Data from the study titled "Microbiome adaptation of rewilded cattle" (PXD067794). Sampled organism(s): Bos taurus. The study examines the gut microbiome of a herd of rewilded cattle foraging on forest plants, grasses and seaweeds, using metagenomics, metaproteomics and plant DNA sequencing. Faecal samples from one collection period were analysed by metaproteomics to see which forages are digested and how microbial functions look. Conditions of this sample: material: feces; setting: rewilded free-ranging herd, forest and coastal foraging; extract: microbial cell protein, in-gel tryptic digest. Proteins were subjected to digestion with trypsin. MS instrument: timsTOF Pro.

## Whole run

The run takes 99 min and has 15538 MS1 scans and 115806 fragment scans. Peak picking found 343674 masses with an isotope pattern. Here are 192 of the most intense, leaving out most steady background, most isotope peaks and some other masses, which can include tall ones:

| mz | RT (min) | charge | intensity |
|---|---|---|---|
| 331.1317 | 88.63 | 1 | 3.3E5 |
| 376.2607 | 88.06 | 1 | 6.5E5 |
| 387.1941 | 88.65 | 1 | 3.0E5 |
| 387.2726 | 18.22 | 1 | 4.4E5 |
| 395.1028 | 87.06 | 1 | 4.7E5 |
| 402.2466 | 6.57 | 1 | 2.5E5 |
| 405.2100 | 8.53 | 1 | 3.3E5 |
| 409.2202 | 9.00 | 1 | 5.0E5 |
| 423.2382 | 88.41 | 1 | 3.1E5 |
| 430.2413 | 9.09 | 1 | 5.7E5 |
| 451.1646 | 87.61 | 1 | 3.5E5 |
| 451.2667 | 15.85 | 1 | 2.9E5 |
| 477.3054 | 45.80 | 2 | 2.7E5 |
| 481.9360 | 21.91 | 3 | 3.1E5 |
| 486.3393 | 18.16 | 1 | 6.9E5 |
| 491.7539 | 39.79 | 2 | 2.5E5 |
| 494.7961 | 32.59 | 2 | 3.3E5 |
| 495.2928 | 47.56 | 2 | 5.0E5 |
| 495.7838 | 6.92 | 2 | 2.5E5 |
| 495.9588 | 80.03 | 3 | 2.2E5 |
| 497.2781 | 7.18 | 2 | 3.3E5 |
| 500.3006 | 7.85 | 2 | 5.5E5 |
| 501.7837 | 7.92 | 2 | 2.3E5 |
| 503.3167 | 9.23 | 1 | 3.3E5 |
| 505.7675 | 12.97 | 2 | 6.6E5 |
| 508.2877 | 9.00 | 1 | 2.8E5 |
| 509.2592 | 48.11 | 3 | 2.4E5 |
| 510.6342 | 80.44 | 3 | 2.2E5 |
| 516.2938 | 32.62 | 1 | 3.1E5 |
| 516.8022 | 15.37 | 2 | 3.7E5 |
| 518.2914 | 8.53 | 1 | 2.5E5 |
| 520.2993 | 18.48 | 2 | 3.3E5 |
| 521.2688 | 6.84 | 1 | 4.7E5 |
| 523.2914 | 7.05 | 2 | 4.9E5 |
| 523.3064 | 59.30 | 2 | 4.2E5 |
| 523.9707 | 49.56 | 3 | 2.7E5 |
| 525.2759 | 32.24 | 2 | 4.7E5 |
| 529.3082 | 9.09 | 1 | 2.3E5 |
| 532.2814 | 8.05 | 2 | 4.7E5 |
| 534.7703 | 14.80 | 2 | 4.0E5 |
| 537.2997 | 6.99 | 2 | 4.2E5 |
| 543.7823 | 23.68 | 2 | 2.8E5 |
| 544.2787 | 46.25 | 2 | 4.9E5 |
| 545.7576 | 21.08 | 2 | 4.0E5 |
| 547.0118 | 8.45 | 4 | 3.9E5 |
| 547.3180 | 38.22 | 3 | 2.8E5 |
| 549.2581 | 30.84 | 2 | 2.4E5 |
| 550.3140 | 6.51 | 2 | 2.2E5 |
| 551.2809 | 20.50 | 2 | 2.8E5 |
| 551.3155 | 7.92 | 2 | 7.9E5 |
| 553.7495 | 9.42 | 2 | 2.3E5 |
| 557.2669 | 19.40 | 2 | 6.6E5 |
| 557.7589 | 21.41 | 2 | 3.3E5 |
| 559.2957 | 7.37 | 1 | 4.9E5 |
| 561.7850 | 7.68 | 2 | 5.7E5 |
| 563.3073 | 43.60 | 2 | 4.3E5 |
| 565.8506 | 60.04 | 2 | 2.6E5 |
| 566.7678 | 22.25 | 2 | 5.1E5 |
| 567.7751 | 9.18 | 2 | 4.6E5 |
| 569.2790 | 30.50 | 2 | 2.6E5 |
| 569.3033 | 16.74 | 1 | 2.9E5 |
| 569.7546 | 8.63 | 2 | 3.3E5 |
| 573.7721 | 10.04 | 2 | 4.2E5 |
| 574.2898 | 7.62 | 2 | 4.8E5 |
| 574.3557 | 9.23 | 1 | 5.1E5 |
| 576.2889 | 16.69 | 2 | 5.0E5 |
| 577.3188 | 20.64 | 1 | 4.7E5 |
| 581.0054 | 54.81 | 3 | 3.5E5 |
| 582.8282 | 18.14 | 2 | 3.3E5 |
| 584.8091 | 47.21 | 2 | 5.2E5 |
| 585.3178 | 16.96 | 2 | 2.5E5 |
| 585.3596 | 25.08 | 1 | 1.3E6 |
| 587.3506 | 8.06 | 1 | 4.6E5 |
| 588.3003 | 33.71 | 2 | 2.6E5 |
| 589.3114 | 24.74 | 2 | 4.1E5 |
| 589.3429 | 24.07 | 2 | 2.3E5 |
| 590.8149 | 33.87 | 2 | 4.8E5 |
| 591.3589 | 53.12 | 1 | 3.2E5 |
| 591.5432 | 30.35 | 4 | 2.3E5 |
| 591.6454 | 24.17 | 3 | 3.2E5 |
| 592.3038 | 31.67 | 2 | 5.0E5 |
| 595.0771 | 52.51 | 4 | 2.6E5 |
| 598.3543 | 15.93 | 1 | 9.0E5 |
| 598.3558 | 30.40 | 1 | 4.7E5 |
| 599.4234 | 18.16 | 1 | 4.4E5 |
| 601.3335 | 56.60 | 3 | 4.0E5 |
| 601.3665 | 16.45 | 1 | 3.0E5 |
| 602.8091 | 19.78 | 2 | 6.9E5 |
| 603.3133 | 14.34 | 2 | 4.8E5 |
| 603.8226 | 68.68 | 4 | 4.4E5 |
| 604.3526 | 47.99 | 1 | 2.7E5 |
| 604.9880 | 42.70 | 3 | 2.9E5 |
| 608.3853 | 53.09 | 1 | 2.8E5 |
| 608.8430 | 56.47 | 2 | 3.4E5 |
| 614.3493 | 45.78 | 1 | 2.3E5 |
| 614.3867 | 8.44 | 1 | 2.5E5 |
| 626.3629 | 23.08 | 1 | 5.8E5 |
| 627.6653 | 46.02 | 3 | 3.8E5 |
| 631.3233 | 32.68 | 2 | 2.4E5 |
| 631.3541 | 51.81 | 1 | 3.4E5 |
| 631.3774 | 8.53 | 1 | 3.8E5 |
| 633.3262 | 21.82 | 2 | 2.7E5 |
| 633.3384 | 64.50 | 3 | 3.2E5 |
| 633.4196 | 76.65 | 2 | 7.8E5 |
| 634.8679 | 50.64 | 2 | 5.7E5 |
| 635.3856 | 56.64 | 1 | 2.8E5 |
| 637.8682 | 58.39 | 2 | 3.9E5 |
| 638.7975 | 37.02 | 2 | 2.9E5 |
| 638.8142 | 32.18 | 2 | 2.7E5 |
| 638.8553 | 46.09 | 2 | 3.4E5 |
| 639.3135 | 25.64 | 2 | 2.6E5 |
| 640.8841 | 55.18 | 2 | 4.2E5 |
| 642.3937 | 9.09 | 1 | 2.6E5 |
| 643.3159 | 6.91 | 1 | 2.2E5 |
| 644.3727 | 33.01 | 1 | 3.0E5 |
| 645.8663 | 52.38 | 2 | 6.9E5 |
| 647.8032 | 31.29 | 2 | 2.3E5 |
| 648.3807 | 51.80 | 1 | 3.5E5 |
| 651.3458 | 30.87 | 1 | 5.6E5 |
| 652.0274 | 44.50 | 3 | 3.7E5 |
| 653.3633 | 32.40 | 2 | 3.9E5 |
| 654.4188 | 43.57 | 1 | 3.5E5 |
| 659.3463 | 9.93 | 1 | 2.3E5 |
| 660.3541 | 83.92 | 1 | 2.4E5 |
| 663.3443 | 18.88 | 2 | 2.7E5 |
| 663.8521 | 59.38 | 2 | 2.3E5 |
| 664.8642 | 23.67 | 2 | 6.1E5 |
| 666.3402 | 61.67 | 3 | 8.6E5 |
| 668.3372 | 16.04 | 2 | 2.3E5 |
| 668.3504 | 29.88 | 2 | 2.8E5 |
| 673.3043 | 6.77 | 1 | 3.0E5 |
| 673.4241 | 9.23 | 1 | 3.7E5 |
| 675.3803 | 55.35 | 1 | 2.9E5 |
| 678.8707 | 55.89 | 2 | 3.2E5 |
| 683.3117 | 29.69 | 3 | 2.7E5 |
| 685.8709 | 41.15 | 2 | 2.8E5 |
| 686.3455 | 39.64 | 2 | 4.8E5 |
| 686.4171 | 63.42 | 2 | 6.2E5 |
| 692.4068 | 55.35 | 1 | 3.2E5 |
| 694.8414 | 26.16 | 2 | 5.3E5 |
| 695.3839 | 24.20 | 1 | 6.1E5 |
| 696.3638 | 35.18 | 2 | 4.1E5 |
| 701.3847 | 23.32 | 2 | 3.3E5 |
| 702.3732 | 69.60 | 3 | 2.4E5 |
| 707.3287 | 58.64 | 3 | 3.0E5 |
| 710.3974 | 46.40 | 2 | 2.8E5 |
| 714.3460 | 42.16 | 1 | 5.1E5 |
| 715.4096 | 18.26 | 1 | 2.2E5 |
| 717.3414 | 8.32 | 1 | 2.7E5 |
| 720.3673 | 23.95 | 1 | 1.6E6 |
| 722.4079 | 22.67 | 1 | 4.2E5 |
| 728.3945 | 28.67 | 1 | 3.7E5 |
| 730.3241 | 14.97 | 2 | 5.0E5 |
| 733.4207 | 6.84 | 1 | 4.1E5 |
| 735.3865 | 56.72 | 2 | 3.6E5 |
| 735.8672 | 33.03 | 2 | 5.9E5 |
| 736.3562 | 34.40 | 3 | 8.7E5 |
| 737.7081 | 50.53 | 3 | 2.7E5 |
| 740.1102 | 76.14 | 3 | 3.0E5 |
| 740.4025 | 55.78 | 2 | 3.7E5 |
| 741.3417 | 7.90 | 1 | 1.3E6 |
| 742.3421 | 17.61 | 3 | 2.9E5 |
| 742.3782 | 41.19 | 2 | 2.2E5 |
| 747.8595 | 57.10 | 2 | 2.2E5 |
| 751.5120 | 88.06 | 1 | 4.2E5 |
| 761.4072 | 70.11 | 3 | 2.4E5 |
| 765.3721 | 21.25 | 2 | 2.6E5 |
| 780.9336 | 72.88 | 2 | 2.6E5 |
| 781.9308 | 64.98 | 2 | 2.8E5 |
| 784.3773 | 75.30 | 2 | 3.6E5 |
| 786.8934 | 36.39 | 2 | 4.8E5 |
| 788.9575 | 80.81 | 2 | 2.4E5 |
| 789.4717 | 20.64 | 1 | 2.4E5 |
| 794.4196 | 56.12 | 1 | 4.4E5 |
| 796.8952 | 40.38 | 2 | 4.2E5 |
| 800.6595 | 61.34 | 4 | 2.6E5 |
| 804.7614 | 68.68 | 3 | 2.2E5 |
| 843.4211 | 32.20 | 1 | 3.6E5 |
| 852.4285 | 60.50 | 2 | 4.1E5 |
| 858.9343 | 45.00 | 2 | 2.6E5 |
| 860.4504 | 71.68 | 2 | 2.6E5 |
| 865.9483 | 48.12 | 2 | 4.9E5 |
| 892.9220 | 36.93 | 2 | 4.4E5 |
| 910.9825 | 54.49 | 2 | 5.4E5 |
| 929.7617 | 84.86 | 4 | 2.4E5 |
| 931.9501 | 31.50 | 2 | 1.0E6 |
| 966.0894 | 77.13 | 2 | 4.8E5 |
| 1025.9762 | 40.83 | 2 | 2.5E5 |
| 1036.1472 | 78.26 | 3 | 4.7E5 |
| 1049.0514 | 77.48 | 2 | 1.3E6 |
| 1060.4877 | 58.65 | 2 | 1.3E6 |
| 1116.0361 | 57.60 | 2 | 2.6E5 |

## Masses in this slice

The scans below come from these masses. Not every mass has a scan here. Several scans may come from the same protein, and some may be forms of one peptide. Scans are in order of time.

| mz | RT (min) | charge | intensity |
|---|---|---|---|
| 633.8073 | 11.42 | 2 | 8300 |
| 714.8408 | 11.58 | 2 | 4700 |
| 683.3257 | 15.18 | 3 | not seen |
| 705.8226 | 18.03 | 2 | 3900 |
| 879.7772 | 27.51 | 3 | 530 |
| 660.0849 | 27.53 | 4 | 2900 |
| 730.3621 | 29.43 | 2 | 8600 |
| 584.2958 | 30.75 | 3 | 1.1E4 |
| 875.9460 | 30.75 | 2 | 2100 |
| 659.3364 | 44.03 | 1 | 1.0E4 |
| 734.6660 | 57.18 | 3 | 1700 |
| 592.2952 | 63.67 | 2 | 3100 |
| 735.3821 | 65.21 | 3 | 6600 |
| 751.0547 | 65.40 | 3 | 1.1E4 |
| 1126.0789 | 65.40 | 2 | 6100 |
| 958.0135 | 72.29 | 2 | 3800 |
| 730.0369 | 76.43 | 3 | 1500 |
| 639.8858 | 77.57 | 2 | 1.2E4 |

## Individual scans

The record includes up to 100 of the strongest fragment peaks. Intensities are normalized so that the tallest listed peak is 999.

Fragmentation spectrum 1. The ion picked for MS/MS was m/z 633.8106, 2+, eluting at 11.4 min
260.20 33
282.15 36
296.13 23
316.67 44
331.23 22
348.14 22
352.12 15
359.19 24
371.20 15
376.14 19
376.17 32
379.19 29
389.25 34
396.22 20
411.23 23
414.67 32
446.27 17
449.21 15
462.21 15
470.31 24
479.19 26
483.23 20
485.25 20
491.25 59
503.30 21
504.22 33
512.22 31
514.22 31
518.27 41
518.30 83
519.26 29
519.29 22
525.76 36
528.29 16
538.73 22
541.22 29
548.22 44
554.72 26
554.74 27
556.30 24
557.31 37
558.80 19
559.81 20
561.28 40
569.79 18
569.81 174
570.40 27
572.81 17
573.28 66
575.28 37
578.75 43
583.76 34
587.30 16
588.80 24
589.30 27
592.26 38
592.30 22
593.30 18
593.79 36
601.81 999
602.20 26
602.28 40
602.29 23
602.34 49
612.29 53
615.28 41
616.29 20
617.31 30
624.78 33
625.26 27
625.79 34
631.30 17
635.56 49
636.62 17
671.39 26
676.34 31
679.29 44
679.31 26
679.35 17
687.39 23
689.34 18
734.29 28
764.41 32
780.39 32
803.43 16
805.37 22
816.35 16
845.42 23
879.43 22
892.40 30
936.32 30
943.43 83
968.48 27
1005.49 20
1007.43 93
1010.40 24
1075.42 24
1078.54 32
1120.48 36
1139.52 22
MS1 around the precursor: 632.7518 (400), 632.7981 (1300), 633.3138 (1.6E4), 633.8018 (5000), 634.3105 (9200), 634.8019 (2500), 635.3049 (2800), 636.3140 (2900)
Sequences that fit: {"RM[+15.9949]M[+15.9949]EVAAADIK": "strong"}
Peak assignments: 601.81 p-CH4SO 2+, 1007.43 b9, 943.43 b9-CH4SO, 679.29 b5, 260.20 y2, 504.22 b9 2+, 892.40 b8

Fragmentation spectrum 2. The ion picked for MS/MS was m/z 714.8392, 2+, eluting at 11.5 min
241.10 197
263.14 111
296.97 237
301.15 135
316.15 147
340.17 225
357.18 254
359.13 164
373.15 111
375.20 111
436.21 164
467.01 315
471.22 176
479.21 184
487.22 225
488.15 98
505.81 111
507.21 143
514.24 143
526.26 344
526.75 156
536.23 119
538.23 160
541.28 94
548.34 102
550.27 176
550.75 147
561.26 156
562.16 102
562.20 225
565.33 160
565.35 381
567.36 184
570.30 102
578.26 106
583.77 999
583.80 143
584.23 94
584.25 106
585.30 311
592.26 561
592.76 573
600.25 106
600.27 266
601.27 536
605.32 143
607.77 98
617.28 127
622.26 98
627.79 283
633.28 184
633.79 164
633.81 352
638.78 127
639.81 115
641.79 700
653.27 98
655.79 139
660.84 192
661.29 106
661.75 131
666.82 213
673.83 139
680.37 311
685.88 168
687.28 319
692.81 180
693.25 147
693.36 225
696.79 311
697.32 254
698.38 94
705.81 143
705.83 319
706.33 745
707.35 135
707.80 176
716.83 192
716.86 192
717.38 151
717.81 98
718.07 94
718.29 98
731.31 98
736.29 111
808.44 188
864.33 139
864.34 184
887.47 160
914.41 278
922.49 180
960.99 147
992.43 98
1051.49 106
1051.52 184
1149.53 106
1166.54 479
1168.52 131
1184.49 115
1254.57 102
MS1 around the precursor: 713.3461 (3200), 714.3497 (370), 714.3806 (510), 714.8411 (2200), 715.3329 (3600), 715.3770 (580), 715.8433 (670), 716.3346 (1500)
Sequences that fit: {"YVDENQDRYVK": "very strong"}
Peak assignments: 583.77 y9 2+, 706.33 p-NH3 2+, 641.79 b10 2+, 592.76 b9 2+ isotope, 592.26 b9 2+, 1166.54 y9, 565.35 y4, 526.26 y8 2+, 705.83 p-H2O 2+, 680.37 y5, 808.44 y6, 479.21 a4, 633.28 b10-NH3 2+, 864.34 b7, 1051.52 y8, 922.49 y7, 507.21 b4, 514.24 int(NQDR), 263.14 b2, 1149.53 y9-NH3, 731.31 b6-H2O

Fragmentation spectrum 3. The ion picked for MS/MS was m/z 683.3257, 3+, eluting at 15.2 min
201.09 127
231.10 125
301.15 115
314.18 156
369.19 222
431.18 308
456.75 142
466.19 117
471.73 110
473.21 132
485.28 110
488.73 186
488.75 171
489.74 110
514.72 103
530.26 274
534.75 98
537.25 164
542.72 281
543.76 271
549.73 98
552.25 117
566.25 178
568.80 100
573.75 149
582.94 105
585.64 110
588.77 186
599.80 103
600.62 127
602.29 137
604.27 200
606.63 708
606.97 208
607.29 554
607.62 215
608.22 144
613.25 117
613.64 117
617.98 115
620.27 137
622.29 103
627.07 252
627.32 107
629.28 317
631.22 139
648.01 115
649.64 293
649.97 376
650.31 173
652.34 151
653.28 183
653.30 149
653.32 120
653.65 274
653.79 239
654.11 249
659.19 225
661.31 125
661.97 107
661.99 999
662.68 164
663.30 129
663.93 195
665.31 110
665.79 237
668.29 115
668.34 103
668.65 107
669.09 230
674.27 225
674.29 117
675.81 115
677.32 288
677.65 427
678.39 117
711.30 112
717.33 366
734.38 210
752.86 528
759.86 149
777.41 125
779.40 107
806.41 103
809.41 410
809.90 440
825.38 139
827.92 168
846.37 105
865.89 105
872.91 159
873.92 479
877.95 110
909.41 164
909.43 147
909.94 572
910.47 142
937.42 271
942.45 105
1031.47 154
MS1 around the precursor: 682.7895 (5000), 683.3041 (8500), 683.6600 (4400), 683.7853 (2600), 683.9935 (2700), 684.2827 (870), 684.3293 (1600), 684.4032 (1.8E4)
Sequences that fit: none found

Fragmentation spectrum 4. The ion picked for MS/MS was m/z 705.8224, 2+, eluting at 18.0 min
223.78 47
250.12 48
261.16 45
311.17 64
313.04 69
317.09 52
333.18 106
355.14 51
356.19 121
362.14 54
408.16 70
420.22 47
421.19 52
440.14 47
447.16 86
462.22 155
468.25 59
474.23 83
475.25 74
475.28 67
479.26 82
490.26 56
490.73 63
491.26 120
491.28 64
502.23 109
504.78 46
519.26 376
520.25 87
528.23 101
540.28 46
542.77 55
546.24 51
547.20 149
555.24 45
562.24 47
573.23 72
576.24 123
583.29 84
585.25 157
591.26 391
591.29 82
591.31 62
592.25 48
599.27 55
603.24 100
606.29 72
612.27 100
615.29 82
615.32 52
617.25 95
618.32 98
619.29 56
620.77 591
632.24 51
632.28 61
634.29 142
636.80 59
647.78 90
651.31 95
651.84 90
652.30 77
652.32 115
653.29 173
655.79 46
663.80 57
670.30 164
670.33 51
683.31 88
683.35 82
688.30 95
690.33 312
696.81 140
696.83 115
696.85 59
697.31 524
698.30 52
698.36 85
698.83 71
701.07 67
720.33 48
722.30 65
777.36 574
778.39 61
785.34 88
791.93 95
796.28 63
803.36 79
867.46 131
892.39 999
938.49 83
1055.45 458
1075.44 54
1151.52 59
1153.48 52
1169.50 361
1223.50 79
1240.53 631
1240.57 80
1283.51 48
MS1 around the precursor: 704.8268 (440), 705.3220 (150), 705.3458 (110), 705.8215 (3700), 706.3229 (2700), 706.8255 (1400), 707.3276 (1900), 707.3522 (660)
Sequences that fit: {"AVANYDSVEEGEK": "very strong"}
Peak assignments: 892.39 y8, 1240.53 y11, 620.77 y11 2+, 777.36 y7, 697.31 p-NH3 2+, 1055.45 y9, 591.26 y5, 519.26 b5, 1169.50 y10, 690.33 y6, 670.30 y12 2+, 585.25 y10 2+, 462.22 y4, 634.29 b6, 696.81 p-H2O 2+, 576.24 y10-H2O 2+, 356.19 b4, 491.26 a5, 502.23 b5-NH3, 333.18 y3, 528.23 y9 2+, 612.27 y11-NH3 2+, 617.25 b6-NH3, 803.36 b8-NH3, 1223.50 y11-NH3, 606.29 a6

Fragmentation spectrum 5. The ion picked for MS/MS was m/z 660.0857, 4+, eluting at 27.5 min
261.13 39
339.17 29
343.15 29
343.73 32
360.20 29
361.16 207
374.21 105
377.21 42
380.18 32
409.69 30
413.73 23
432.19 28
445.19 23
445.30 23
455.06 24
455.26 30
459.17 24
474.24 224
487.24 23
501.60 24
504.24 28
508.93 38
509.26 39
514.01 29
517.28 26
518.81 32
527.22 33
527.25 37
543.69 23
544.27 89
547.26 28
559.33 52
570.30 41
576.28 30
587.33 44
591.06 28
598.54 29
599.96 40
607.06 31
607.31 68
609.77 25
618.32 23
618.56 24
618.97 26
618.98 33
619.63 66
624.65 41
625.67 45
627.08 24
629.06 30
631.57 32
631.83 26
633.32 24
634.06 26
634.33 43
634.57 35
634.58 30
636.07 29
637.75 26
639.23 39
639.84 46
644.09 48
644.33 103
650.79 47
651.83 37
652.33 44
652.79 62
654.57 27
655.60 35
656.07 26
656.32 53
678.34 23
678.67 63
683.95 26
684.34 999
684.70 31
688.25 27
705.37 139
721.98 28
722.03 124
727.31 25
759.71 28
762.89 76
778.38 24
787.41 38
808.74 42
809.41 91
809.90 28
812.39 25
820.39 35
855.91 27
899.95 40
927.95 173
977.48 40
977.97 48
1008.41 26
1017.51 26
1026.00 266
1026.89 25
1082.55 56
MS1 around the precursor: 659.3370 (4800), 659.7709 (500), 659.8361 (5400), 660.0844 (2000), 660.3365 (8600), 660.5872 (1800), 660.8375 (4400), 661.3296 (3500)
Sequences that fit: {"NVM[+15.9949]LLPVGSADDGAHSQNEKLNRR": "very strong"}
Peak assignments: 684.34 y19 3+, 1026.00 y19 2+, 474.24 b4, 361.16 b3, 927.95 y17 2+, 705.37 y12 2+, 722.03 y20 3+, 374.21 int(M[+15.9949]LL), 644.33 p-CH4SO 4+ isotope, 762.89 y13 2+, 1082.55 y20 2+, 644.09 p-CH4SO 4+, 808.74 y22 3+, 570.30 b5-NH3, 599.96 y16 3+, 977.48 y18 2+, 261.13 int(M[+15.9949]L), 509.26 y13 3+ isotope, 508.93 y13 3+, 527.25 int(PVGSAD), 820.39 y14 2+, 343.73 y5 2+, 631.57 y23 4+, 343.15 b3-H2O, 360.20 int(VM[+15.9949]L), 547.26 y14 3+, 855.91 y15 2+, 618.97 y17 3+, 631.83 y23 4+ isotope, 1017.51 y19-NH3 2+

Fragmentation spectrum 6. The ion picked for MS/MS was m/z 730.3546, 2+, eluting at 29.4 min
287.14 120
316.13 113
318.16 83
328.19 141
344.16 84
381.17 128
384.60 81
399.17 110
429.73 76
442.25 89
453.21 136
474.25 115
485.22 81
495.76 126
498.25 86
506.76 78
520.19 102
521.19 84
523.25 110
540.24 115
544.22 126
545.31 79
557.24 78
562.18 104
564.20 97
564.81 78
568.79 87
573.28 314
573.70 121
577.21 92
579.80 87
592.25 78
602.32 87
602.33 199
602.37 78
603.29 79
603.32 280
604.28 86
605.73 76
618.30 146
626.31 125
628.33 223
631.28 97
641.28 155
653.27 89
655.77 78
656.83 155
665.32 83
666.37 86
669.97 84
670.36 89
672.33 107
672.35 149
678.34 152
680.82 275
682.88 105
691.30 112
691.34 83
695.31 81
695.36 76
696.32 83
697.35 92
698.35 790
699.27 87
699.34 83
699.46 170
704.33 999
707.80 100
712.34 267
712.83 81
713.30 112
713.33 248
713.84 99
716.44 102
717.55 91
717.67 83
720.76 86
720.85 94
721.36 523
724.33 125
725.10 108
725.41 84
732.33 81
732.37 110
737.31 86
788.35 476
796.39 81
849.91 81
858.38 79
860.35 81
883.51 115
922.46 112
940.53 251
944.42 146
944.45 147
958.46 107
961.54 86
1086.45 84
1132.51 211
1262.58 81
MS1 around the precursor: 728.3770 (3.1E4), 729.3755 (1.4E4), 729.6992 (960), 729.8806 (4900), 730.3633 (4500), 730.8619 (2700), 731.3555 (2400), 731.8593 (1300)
Sequences that fit: {"M[+15.9949]GPAM[+15.9949]GPALGAGIER": "weak"}
Peak assignments: 698.35 p-CH4SO 2+, 721.36 p-H2O 2+, 940.53 y10, 628.33 y13 2+, 656.83 y14 2+, 883.51 y9, 520.19 b5, 577.21 b6, 442.25 y9 2+, 579.80 y12 2+, 602.32 y6, 545.31 y5, 858.38 b9

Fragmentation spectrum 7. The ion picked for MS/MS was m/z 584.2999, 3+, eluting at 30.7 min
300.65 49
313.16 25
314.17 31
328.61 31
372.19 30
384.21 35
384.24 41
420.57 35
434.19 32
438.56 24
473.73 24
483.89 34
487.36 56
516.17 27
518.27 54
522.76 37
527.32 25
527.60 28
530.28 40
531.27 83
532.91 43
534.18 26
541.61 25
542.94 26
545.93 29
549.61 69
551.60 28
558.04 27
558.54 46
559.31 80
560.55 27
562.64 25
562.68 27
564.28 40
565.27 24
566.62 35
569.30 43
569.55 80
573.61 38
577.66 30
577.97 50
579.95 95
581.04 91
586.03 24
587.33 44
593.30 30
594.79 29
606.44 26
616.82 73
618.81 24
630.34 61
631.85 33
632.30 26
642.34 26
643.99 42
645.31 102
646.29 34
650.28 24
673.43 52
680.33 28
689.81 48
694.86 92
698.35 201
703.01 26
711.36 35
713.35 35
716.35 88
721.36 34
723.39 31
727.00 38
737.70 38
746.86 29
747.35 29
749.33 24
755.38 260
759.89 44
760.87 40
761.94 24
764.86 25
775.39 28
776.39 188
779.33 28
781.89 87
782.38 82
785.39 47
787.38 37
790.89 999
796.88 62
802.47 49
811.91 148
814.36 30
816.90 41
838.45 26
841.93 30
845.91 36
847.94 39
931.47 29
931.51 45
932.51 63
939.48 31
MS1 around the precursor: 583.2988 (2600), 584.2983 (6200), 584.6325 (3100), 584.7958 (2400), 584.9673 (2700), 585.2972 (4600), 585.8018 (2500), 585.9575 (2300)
Relative to scan 4, this peptide measures about 340.25 Da heavier. Shifted by that mass, divided by the ion's charge: scan 4's y3 to 673.43 (y6 here), y4 to 802.47 (y7 here), y5 to 931.51 (y8 here), y9 2+ to 698.35 (y12 2+ here), y10 2+ to 755.38 (y13 2+ here).
Sequences that fit: {"AVANYDSVEEGEKIVK": "very strong"}
Peak assignments: 790.89 y14 2+, 755.38 y13 2+, 698.35 y12 2+, 781.89 y14-H2O 2+, 782.38 y14-NH3 2+, 559.31 y10 2+, 616.82 y11 2+, 487.36 y4, 673.43 y6, 802.47 y7, 931.51 y8, 746.86 y13-NH3 2+, 527.60 y14 3+

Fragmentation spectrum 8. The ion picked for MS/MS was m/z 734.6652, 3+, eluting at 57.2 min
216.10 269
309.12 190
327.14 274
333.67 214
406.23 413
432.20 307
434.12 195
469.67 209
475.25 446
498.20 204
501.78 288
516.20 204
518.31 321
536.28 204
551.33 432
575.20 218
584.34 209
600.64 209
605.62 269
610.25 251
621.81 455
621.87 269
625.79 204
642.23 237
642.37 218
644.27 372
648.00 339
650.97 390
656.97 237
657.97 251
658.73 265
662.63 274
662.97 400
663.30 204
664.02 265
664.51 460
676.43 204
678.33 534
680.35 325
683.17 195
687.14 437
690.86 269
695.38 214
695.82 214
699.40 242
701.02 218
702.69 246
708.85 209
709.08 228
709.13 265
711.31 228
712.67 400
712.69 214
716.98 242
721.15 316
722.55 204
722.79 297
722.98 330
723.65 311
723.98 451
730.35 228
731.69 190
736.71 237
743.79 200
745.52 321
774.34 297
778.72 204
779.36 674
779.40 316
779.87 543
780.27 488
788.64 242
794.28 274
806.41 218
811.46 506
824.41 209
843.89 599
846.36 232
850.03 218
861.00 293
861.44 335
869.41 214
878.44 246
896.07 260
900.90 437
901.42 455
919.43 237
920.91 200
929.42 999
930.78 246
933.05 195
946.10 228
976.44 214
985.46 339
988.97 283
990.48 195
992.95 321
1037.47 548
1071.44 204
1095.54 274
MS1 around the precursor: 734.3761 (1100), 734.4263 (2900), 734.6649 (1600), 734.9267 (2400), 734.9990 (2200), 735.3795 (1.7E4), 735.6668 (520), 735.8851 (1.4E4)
Sequences that fit: {"ESQGNESDLFM[+15.9949]SYFPHGLK": "very strong"}
Peak assignments: 929.42 y16 2+, 779.36 y13 2+, 843.89 y14 2+, 678.33 y11 2+, 621.81 y10 2+, 900.90 y15 2+, 551.33 y5, 662.97 y17 3+ isotope, 861.44 y7, 662.63 y17 3+, 1095.54 y9, 498.20 b5-H2O, 516.20 b5, 920.91 y16-NH3 2+

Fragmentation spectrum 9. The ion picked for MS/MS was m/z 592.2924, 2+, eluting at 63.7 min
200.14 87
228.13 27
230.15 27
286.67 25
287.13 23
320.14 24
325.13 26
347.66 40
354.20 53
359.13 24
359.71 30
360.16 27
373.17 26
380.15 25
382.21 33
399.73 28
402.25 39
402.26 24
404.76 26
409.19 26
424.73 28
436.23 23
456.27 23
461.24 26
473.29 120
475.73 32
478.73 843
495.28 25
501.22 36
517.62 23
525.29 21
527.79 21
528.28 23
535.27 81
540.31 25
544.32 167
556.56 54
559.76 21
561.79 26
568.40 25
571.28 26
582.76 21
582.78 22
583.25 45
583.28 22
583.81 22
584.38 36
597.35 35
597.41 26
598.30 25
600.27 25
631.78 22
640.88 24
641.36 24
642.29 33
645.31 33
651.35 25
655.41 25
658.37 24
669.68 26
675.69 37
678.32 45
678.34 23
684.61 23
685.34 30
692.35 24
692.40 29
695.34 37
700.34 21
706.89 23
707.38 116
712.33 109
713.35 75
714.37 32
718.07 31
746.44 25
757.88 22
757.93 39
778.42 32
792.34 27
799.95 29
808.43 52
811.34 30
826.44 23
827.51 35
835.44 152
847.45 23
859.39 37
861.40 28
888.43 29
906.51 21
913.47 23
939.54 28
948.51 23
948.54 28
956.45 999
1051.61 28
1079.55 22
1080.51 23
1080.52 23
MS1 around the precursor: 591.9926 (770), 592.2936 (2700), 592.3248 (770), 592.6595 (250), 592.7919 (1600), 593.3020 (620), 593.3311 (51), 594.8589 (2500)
Sequences that fit: {"NLPFDFTW[+15.9949]K": "very weak"}
Peak assignments: 956.45 y7, 478.73 y7 2+, 712.33 y5, 200.14 a2, 535.27 y8 2+, 347.66 y5-H2O 2+, 859.39 y6, 228.13 b2, 583.28 p-H2O 2+

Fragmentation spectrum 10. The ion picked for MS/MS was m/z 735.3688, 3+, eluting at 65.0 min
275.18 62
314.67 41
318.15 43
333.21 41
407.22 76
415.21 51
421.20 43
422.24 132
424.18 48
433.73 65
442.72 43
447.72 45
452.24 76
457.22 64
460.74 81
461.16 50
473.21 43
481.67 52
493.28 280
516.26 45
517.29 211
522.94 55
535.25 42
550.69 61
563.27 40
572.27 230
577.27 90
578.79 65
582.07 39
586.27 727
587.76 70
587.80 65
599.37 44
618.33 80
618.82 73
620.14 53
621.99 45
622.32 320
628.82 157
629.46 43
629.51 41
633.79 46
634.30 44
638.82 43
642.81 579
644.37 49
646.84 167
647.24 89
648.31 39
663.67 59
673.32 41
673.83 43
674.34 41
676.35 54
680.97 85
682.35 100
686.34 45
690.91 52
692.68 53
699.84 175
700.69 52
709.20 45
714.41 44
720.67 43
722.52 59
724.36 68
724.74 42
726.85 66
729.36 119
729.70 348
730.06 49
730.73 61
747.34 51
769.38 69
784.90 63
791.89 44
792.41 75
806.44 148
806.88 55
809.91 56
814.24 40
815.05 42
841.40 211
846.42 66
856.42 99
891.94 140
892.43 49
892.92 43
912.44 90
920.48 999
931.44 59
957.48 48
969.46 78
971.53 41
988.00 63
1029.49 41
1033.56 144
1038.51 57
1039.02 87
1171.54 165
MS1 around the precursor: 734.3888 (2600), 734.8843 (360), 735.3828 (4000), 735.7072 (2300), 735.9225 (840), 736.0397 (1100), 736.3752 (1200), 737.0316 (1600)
Sequences that fit: {"GATDDKGPVAGW[+15.9949]INALEAFQK": "strong"}
Peak assignments: 920.48 y8, 586.27 b12 2+, 642.81 b13 2+, 729.70 p-NH3 3+, 622.32 y5, 493.28 y4, 517.29 y9 2+, 841.40 b9, 699.84 b14 2+, 646.84 y11 2+, 1171.54 b12, 806.44 y7, 1033.56 y9, 891.94 b18 2+, 422.24 y3, 729.36 p-H2O 3+, 682.35 y12 2+, 856.42 b17 2+, 577.27 b12-H2O 2+, 912.44 b10, 1039.02 y19 2+ isotope, 460.74 y8 2+, 618.33 y10 2+, 969.46 b11, 726.85 b15-NH3 2+, 988.00 y18 2+, 1038.51 y19 2+, 692.68 y19 3+, 447.72 b10-H2O 2+, 634.30 b13-NH3 2+, 791.89 b16 2+, 421.20 b9 2+, 673.83 y12-NH3 2+, 1029.49 b20 2+

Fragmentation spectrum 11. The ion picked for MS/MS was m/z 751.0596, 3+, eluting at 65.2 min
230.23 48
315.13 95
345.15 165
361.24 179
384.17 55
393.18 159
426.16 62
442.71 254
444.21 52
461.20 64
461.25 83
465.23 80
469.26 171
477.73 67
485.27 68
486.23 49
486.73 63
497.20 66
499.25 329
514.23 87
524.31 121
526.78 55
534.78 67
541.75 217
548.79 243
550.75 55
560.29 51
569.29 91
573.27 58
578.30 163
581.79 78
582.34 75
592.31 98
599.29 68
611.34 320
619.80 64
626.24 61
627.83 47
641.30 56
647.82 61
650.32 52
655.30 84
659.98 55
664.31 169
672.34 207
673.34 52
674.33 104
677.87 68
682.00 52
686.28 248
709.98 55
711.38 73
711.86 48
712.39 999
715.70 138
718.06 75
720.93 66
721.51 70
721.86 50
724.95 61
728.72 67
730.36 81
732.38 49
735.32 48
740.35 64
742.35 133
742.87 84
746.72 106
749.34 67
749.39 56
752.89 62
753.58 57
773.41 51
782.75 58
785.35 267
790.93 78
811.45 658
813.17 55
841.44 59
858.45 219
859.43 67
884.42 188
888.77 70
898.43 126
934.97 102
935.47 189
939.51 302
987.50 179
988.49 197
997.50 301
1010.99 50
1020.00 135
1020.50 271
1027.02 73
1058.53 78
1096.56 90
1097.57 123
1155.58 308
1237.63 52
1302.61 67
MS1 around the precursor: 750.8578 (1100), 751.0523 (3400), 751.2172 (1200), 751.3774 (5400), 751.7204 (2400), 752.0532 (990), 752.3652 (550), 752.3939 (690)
Sequences that fit: {"LVPNM[+15.9949]TPEVVSEQVTSYLTK": "very strong"}
Peak assignments: 712.39 y6, 811.45 y7, 611.34 y5, 1155.58 y10, 939.51 y8, 997.50 b9, 1020.50 y18 2+ isotope, 686.28 int(PNM[+15.9949]TPE), 672.34 b6, 361.24 y3, 578.30 y10 2+, 1020.00 y18 2+, 898.43 b8, 1097.57 b10 isotope, 524.31 y4, 569.29 y10-H2O 2+, 1096.56 b10, 655.30 b6-NH3, 461.25 y8-H2O 2+, 465.23 int(TSYL), 534.78 y9 2+, 444.21 int(VSEQ), 1237.63 y11-NH3, 1010.99 y18-H2O 2+, 627.83 y11 2+

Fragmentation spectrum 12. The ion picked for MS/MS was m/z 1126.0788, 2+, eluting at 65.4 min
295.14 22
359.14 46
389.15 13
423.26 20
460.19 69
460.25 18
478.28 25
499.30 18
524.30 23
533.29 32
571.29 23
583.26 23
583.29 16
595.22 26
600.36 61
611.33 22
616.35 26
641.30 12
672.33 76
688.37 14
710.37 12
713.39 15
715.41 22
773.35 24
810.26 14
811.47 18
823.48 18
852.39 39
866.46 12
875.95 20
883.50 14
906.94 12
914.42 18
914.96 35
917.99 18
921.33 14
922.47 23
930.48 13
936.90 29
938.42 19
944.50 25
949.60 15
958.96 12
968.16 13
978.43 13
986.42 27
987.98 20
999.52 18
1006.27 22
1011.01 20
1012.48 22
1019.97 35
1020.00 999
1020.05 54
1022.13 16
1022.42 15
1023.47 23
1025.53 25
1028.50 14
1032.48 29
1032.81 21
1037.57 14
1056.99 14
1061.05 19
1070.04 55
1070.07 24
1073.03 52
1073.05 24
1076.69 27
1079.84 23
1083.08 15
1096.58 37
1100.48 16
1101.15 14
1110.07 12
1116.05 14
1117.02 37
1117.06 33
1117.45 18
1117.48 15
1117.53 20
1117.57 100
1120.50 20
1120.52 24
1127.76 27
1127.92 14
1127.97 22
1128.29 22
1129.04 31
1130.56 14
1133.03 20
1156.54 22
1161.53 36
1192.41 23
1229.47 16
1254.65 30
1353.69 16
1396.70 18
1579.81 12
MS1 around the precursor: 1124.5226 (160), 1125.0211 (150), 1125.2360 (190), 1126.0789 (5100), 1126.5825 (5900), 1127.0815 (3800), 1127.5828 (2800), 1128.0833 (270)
The same neutral mass as scan 11, at another charge and at about the same time. The peaks in common include scan 11's b6, b10, y4, y5, y7 and y18 2+.
Sequences that fit: {"LVPNM[+15.9949]TPEVVSEQVTSYLTK": "strong"}
Peak assignments: 1020.00 y18 2+, 1117.57 p-NH3 2+, 672.33 b6, 1096.58 b10, 1117.06 p-H2O 2+, 1254.65 y11, 524.30 y4, 571.29 b5, 922.47 y8-NH3, 611.33 y5, 1011.01 y18-H2O 2+, 811.47 y7, 1579.81 y14

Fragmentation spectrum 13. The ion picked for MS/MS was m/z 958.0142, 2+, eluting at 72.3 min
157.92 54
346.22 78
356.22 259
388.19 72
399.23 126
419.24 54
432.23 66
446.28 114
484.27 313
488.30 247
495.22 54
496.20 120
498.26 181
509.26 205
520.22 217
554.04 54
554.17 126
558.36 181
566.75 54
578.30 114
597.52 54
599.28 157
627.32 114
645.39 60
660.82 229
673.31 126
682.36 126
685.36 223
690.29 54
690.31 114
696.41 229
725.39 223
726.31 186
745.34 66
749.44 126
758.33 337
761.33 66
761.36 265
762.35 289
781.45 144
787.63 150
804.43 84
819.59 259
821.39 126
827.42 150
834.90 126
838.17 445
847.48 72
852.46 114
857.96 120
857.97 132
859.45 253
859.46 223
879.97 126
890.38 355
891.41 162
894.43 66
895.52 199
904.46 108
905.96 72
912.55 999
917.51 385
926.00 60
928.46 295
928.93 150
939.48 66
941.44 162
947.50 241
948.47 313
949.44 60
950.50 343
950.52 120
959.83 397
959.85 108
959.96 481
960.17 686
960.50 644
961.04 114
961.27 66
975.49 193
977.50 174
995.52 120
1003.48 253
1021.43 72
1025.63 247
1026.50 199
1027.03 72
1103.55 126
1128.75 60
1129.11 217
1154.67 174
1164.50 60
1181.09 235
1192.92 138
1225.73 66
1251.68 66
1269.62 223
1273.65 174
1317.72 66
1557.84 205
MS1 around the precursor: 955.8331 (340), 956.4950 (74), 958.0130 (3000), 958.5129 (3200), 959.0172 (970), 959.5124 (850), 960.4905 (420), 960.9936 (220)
Sequences that fit: {"SIM[+15.9949]N[+0.9840]GGLAEIPGLSINLAK": "moderate"}
Peak assignments: 912.55 y9, 890.38 b9, 761.36 b8, 1003.48 b10, 1025.63 y10, 895.52 y9-NH3, 558.36 y5, 1154.67 y11, 857.96 y17 2+, 690.31 b7, 939.48 b10-CH4SO, 1225.73 y12, 645.39 y6

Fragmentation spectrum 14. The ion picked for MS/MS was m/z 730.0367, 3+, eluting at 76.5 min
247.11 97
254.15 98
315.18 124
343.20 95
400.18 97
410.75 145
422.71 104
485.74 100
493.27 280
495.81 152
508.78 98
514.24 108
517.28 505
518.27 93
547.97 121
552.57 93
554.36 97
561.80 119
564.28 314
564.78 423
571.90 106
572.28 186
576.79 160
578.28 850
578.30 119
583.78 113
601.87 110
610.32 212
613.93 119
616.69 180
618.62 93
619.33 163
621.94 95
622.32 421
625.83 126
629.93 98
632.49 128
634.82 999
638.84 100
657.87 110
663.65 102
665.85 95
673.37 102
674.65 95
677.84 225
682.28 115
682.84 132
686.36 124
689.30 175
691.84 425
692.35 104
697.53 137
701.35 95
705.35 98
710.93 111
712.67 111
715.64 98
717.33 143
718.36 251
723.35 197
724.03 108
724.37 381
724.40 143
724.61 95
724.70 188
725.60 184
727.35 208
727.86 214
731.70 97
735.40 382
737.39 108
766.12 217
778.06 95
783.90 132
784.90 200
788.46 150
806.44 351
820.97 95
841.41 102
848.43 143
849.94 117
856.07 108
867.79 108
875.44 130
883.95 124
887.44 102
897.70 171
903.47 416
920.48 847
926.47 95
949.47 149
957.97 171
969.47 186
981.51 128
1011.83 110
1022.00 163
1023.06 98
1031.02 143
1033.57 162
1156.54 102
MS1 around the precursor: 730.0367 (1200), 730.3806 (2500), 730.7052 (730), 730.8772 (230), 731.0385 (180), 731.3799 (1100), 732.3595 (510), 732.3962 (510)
Relative to scan 10, the neutral mass is about 16.00 Da lighter. The peaks in common include that scan's b9, b11, y4, y5, y7, y8, y9 and y9 2+. Shifted by that mass, divided by the ion's charge: that scan's b12 2+ to 578.28, b13 2+ to 634.82, b14 2+ to 691.84, b16 2+ to 783.90, b17 2+ to 848.43.
Sequences that fit: {"GATDDKGPVAGWINALEAFQK": "very strong"}
Peak assignments: 634.82 b13 2+, 578.28 b12 2+, 920.48 y8, 517.28 y9 2+, 691.84 b14 2+, 622.32 y5, 903.47 y8-NH3, 735.40 y6, 724.37 p-NH3 3+, 806.44 y7, 493.27 y4, 718.36 b15-H2O 2+, 727.86 b15 2+ isotope, 610.32 y10 2+, 727.35 b15 2+, 969.47 b11, 1022.00 y19-NH3 2+, 1033.57 y9, 848.43 b17 2+, 682.84 b14-H2O 2+, 783.90 b16 2+, 875.44 b18-NH3 2+, 883.95 b18 2+, 724.03 p-H2O 3+, 841.41 b9, 638.84 y11 2+, 508.78 y9-NH3 2+, 665.85 y12-NH3 2+

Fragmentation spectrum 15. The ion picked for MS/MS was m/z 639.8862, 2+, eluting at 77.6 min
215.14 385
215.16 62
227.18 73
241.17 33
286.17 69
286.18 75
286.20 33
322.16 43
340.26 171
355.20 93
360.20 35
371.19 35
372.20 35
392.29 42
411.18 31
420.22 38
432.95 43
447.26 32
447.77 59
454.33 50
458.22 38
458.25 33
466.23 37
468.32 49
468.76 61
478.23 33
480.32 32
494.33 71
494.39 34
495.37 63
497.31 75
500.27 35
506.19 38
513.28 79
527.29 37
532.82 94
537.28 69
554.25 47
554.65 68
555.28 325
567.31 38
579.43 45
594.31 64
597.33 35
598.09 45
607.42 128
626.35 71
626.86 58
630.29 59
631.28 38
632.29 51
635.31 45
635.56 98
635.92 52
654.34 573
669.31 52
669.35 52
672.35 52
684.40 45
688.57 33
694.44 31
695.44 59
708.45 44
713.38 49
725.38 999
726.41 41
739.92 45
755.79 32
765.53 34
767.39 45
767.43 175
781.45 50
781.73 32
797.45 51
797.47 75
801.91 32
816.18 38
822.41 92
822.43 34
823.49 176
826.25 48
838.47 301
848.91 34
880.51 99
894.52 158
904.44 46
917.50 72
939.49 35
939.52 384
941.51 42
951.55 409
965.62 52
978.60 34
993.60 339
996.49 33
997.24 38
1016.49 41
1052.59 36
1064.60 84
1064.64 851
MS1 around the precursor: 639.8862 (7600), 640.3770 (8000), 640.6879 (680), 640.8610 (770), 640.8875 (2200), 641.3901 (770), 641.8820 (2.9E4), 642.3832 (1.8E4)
Sequences that fit: {"ILIPGISEAVAPV": "very strong"}
Peak assignments: 1064.64 b11, 654.34 y7-H2O, 215.14 y2, 939.52 y10, 993.60 b10, 555.28 int(PGISEA), 823.49 b8, 767.43 y8-H2O, 340.26 b3, 894.52 b9, 607.42 b6, 494.33 b5, 286.17 y3, 672.35 y7, 579.43 a6, 567.31 y6-H2O, 1052.59 y11, 371.19 int(EAVA), 694.44 b7

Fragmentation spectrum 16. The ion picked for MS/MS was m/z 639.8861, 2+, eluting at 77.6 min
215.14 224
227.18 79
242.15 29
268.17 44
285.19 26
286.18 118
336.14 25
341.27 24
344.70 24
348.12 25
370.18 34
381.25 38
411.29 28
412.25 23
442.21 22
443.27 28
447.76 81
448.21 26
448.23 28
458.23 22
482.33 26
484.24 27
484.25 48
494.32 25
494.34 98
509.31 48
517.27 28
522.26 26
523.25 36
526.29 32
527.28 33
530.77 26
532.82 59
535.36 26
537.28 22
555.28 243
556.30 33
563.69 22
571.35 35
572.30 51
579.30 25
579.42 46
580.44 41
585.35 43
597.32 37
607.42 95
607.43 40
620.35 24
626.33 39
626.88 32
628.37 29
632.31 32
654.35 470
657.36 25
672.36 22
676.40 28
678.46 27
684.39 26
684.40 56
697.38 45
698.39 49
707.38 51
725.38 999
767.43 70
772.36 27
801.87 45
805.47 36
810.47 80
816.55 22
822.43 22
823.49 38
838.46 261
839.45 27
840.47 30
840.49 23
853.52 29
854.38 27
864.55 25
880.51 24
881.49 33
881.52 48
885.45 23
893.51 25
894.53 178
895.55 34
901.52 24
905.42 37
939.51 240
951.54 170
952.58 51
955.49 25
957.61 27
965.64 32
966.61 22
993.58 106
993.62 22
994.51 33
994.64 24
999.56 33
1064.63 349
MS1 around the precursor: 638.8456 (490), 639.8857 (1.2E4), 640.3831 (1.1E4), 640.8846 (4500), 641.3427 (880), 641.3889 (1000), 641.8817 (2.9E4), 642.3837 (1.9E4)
The same precursor as scan 15 and at about the same time. The peaks in common include that scan's b8, b9, b10, b11, y2, y3, y7 and y10.
Sequences that fit: {"ILIPGISEAVAPV": "very strong"}
Peak assignments: 654.35 y7-H2O, 1064.63 b11, 555.28 int(PGISEA), 939.51 y10, 215.14 y2, 894.53 b9, 286.18 y3, 993.58 b10, 494.34 b5, 607.42 b6, 227.18 b2, 767.43 y8-H2O, 579.42 a6, 823.49 b8, 805.47 b8-H2O, 242.15 int(AVA), 672.36 y7

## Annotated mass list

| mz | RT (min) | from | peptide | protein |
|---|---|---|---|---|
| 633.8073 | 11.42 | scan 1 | RM[+15.9949]M[+15.9949]EVAAADIK | CNDP2 |
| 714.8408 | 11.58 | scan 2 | YVDENQDRYVK | CNDP2 |
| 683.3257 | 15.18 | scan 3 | unknown | - |
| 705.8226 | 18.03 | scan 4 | AVANYDSVEEGEK | HSD17B4 |
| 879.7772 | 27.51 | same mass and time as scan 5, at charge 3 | NVM[+15.9949]LLPVGSADDGAHSQNEKLNRR | CNDP2 |
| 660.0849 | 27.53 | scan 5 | NVM[+15.9949]LLPVGSADDGAHSQNEKLNRR | CNDP2 |
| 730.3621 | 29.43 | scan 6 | M[+15.9949]GPAM[+15.9949]GPALGAGIER (only a guess) | HNRNPM, if the peptide is right |
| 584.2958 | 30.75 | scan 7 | AVANYDSVEEGEKIVK | HSD17B4 |
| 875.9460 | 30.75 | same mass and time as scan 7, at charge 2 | AVANYDSVEEGEKIVK | HSD17B4 |
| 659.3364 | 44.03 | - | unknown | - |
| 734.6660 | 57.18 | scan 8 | ESQGNESDLFM[+15.9949]SYFPHGLK | CAPG |
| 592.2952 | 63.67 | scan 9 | NLPFDFTW[+15.9949]K (only a guess) | HNRNPM, if the peptide is right |
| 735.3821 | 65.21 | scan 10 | GATDDKGPVAGW[+15.9949]INALEAFQK | CNDP2 |
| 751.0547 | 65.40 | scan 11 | LVPNM[+15.9949]TPEVVSEQVTSYLTK | CNDP2 |
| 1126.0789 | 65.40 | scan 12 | LVPNM[+15.9949]TPEVVSEQVTSYLTK | CNDP2 |
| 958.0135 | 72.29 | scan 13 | SIM[+15.9949]N[+0.9840]GGLAEIPGLSINLAK (uncertain) | HSD17B4, if the peptide is right |
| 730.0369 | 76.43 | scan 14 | GATDDKGPVAGWINALEAFQK | CNDP2 |
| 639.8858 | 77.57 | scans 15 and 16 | ILIPGISEAVAPV | CNDP2 |

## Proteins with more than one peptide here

- Scans 1, 2, 5, 10, 11, 12, 14, 15 and 16: 6 peptides of Cytosolic non-specific dipeptidase (CNDP2, Q3ZC84). These scans cover residues 10-20, 43-53, 129-149, 257-269, 344-363 and 431-454 of its 475 residues.
- Scans 4 and 7: 2 peptides of Peroxisomal multifunctional enzyme type 2 (HSD17B4, A0AAA9TEQ9). These scans cover residues 69-84 of its 779 residues. Scan 13 may belong here too.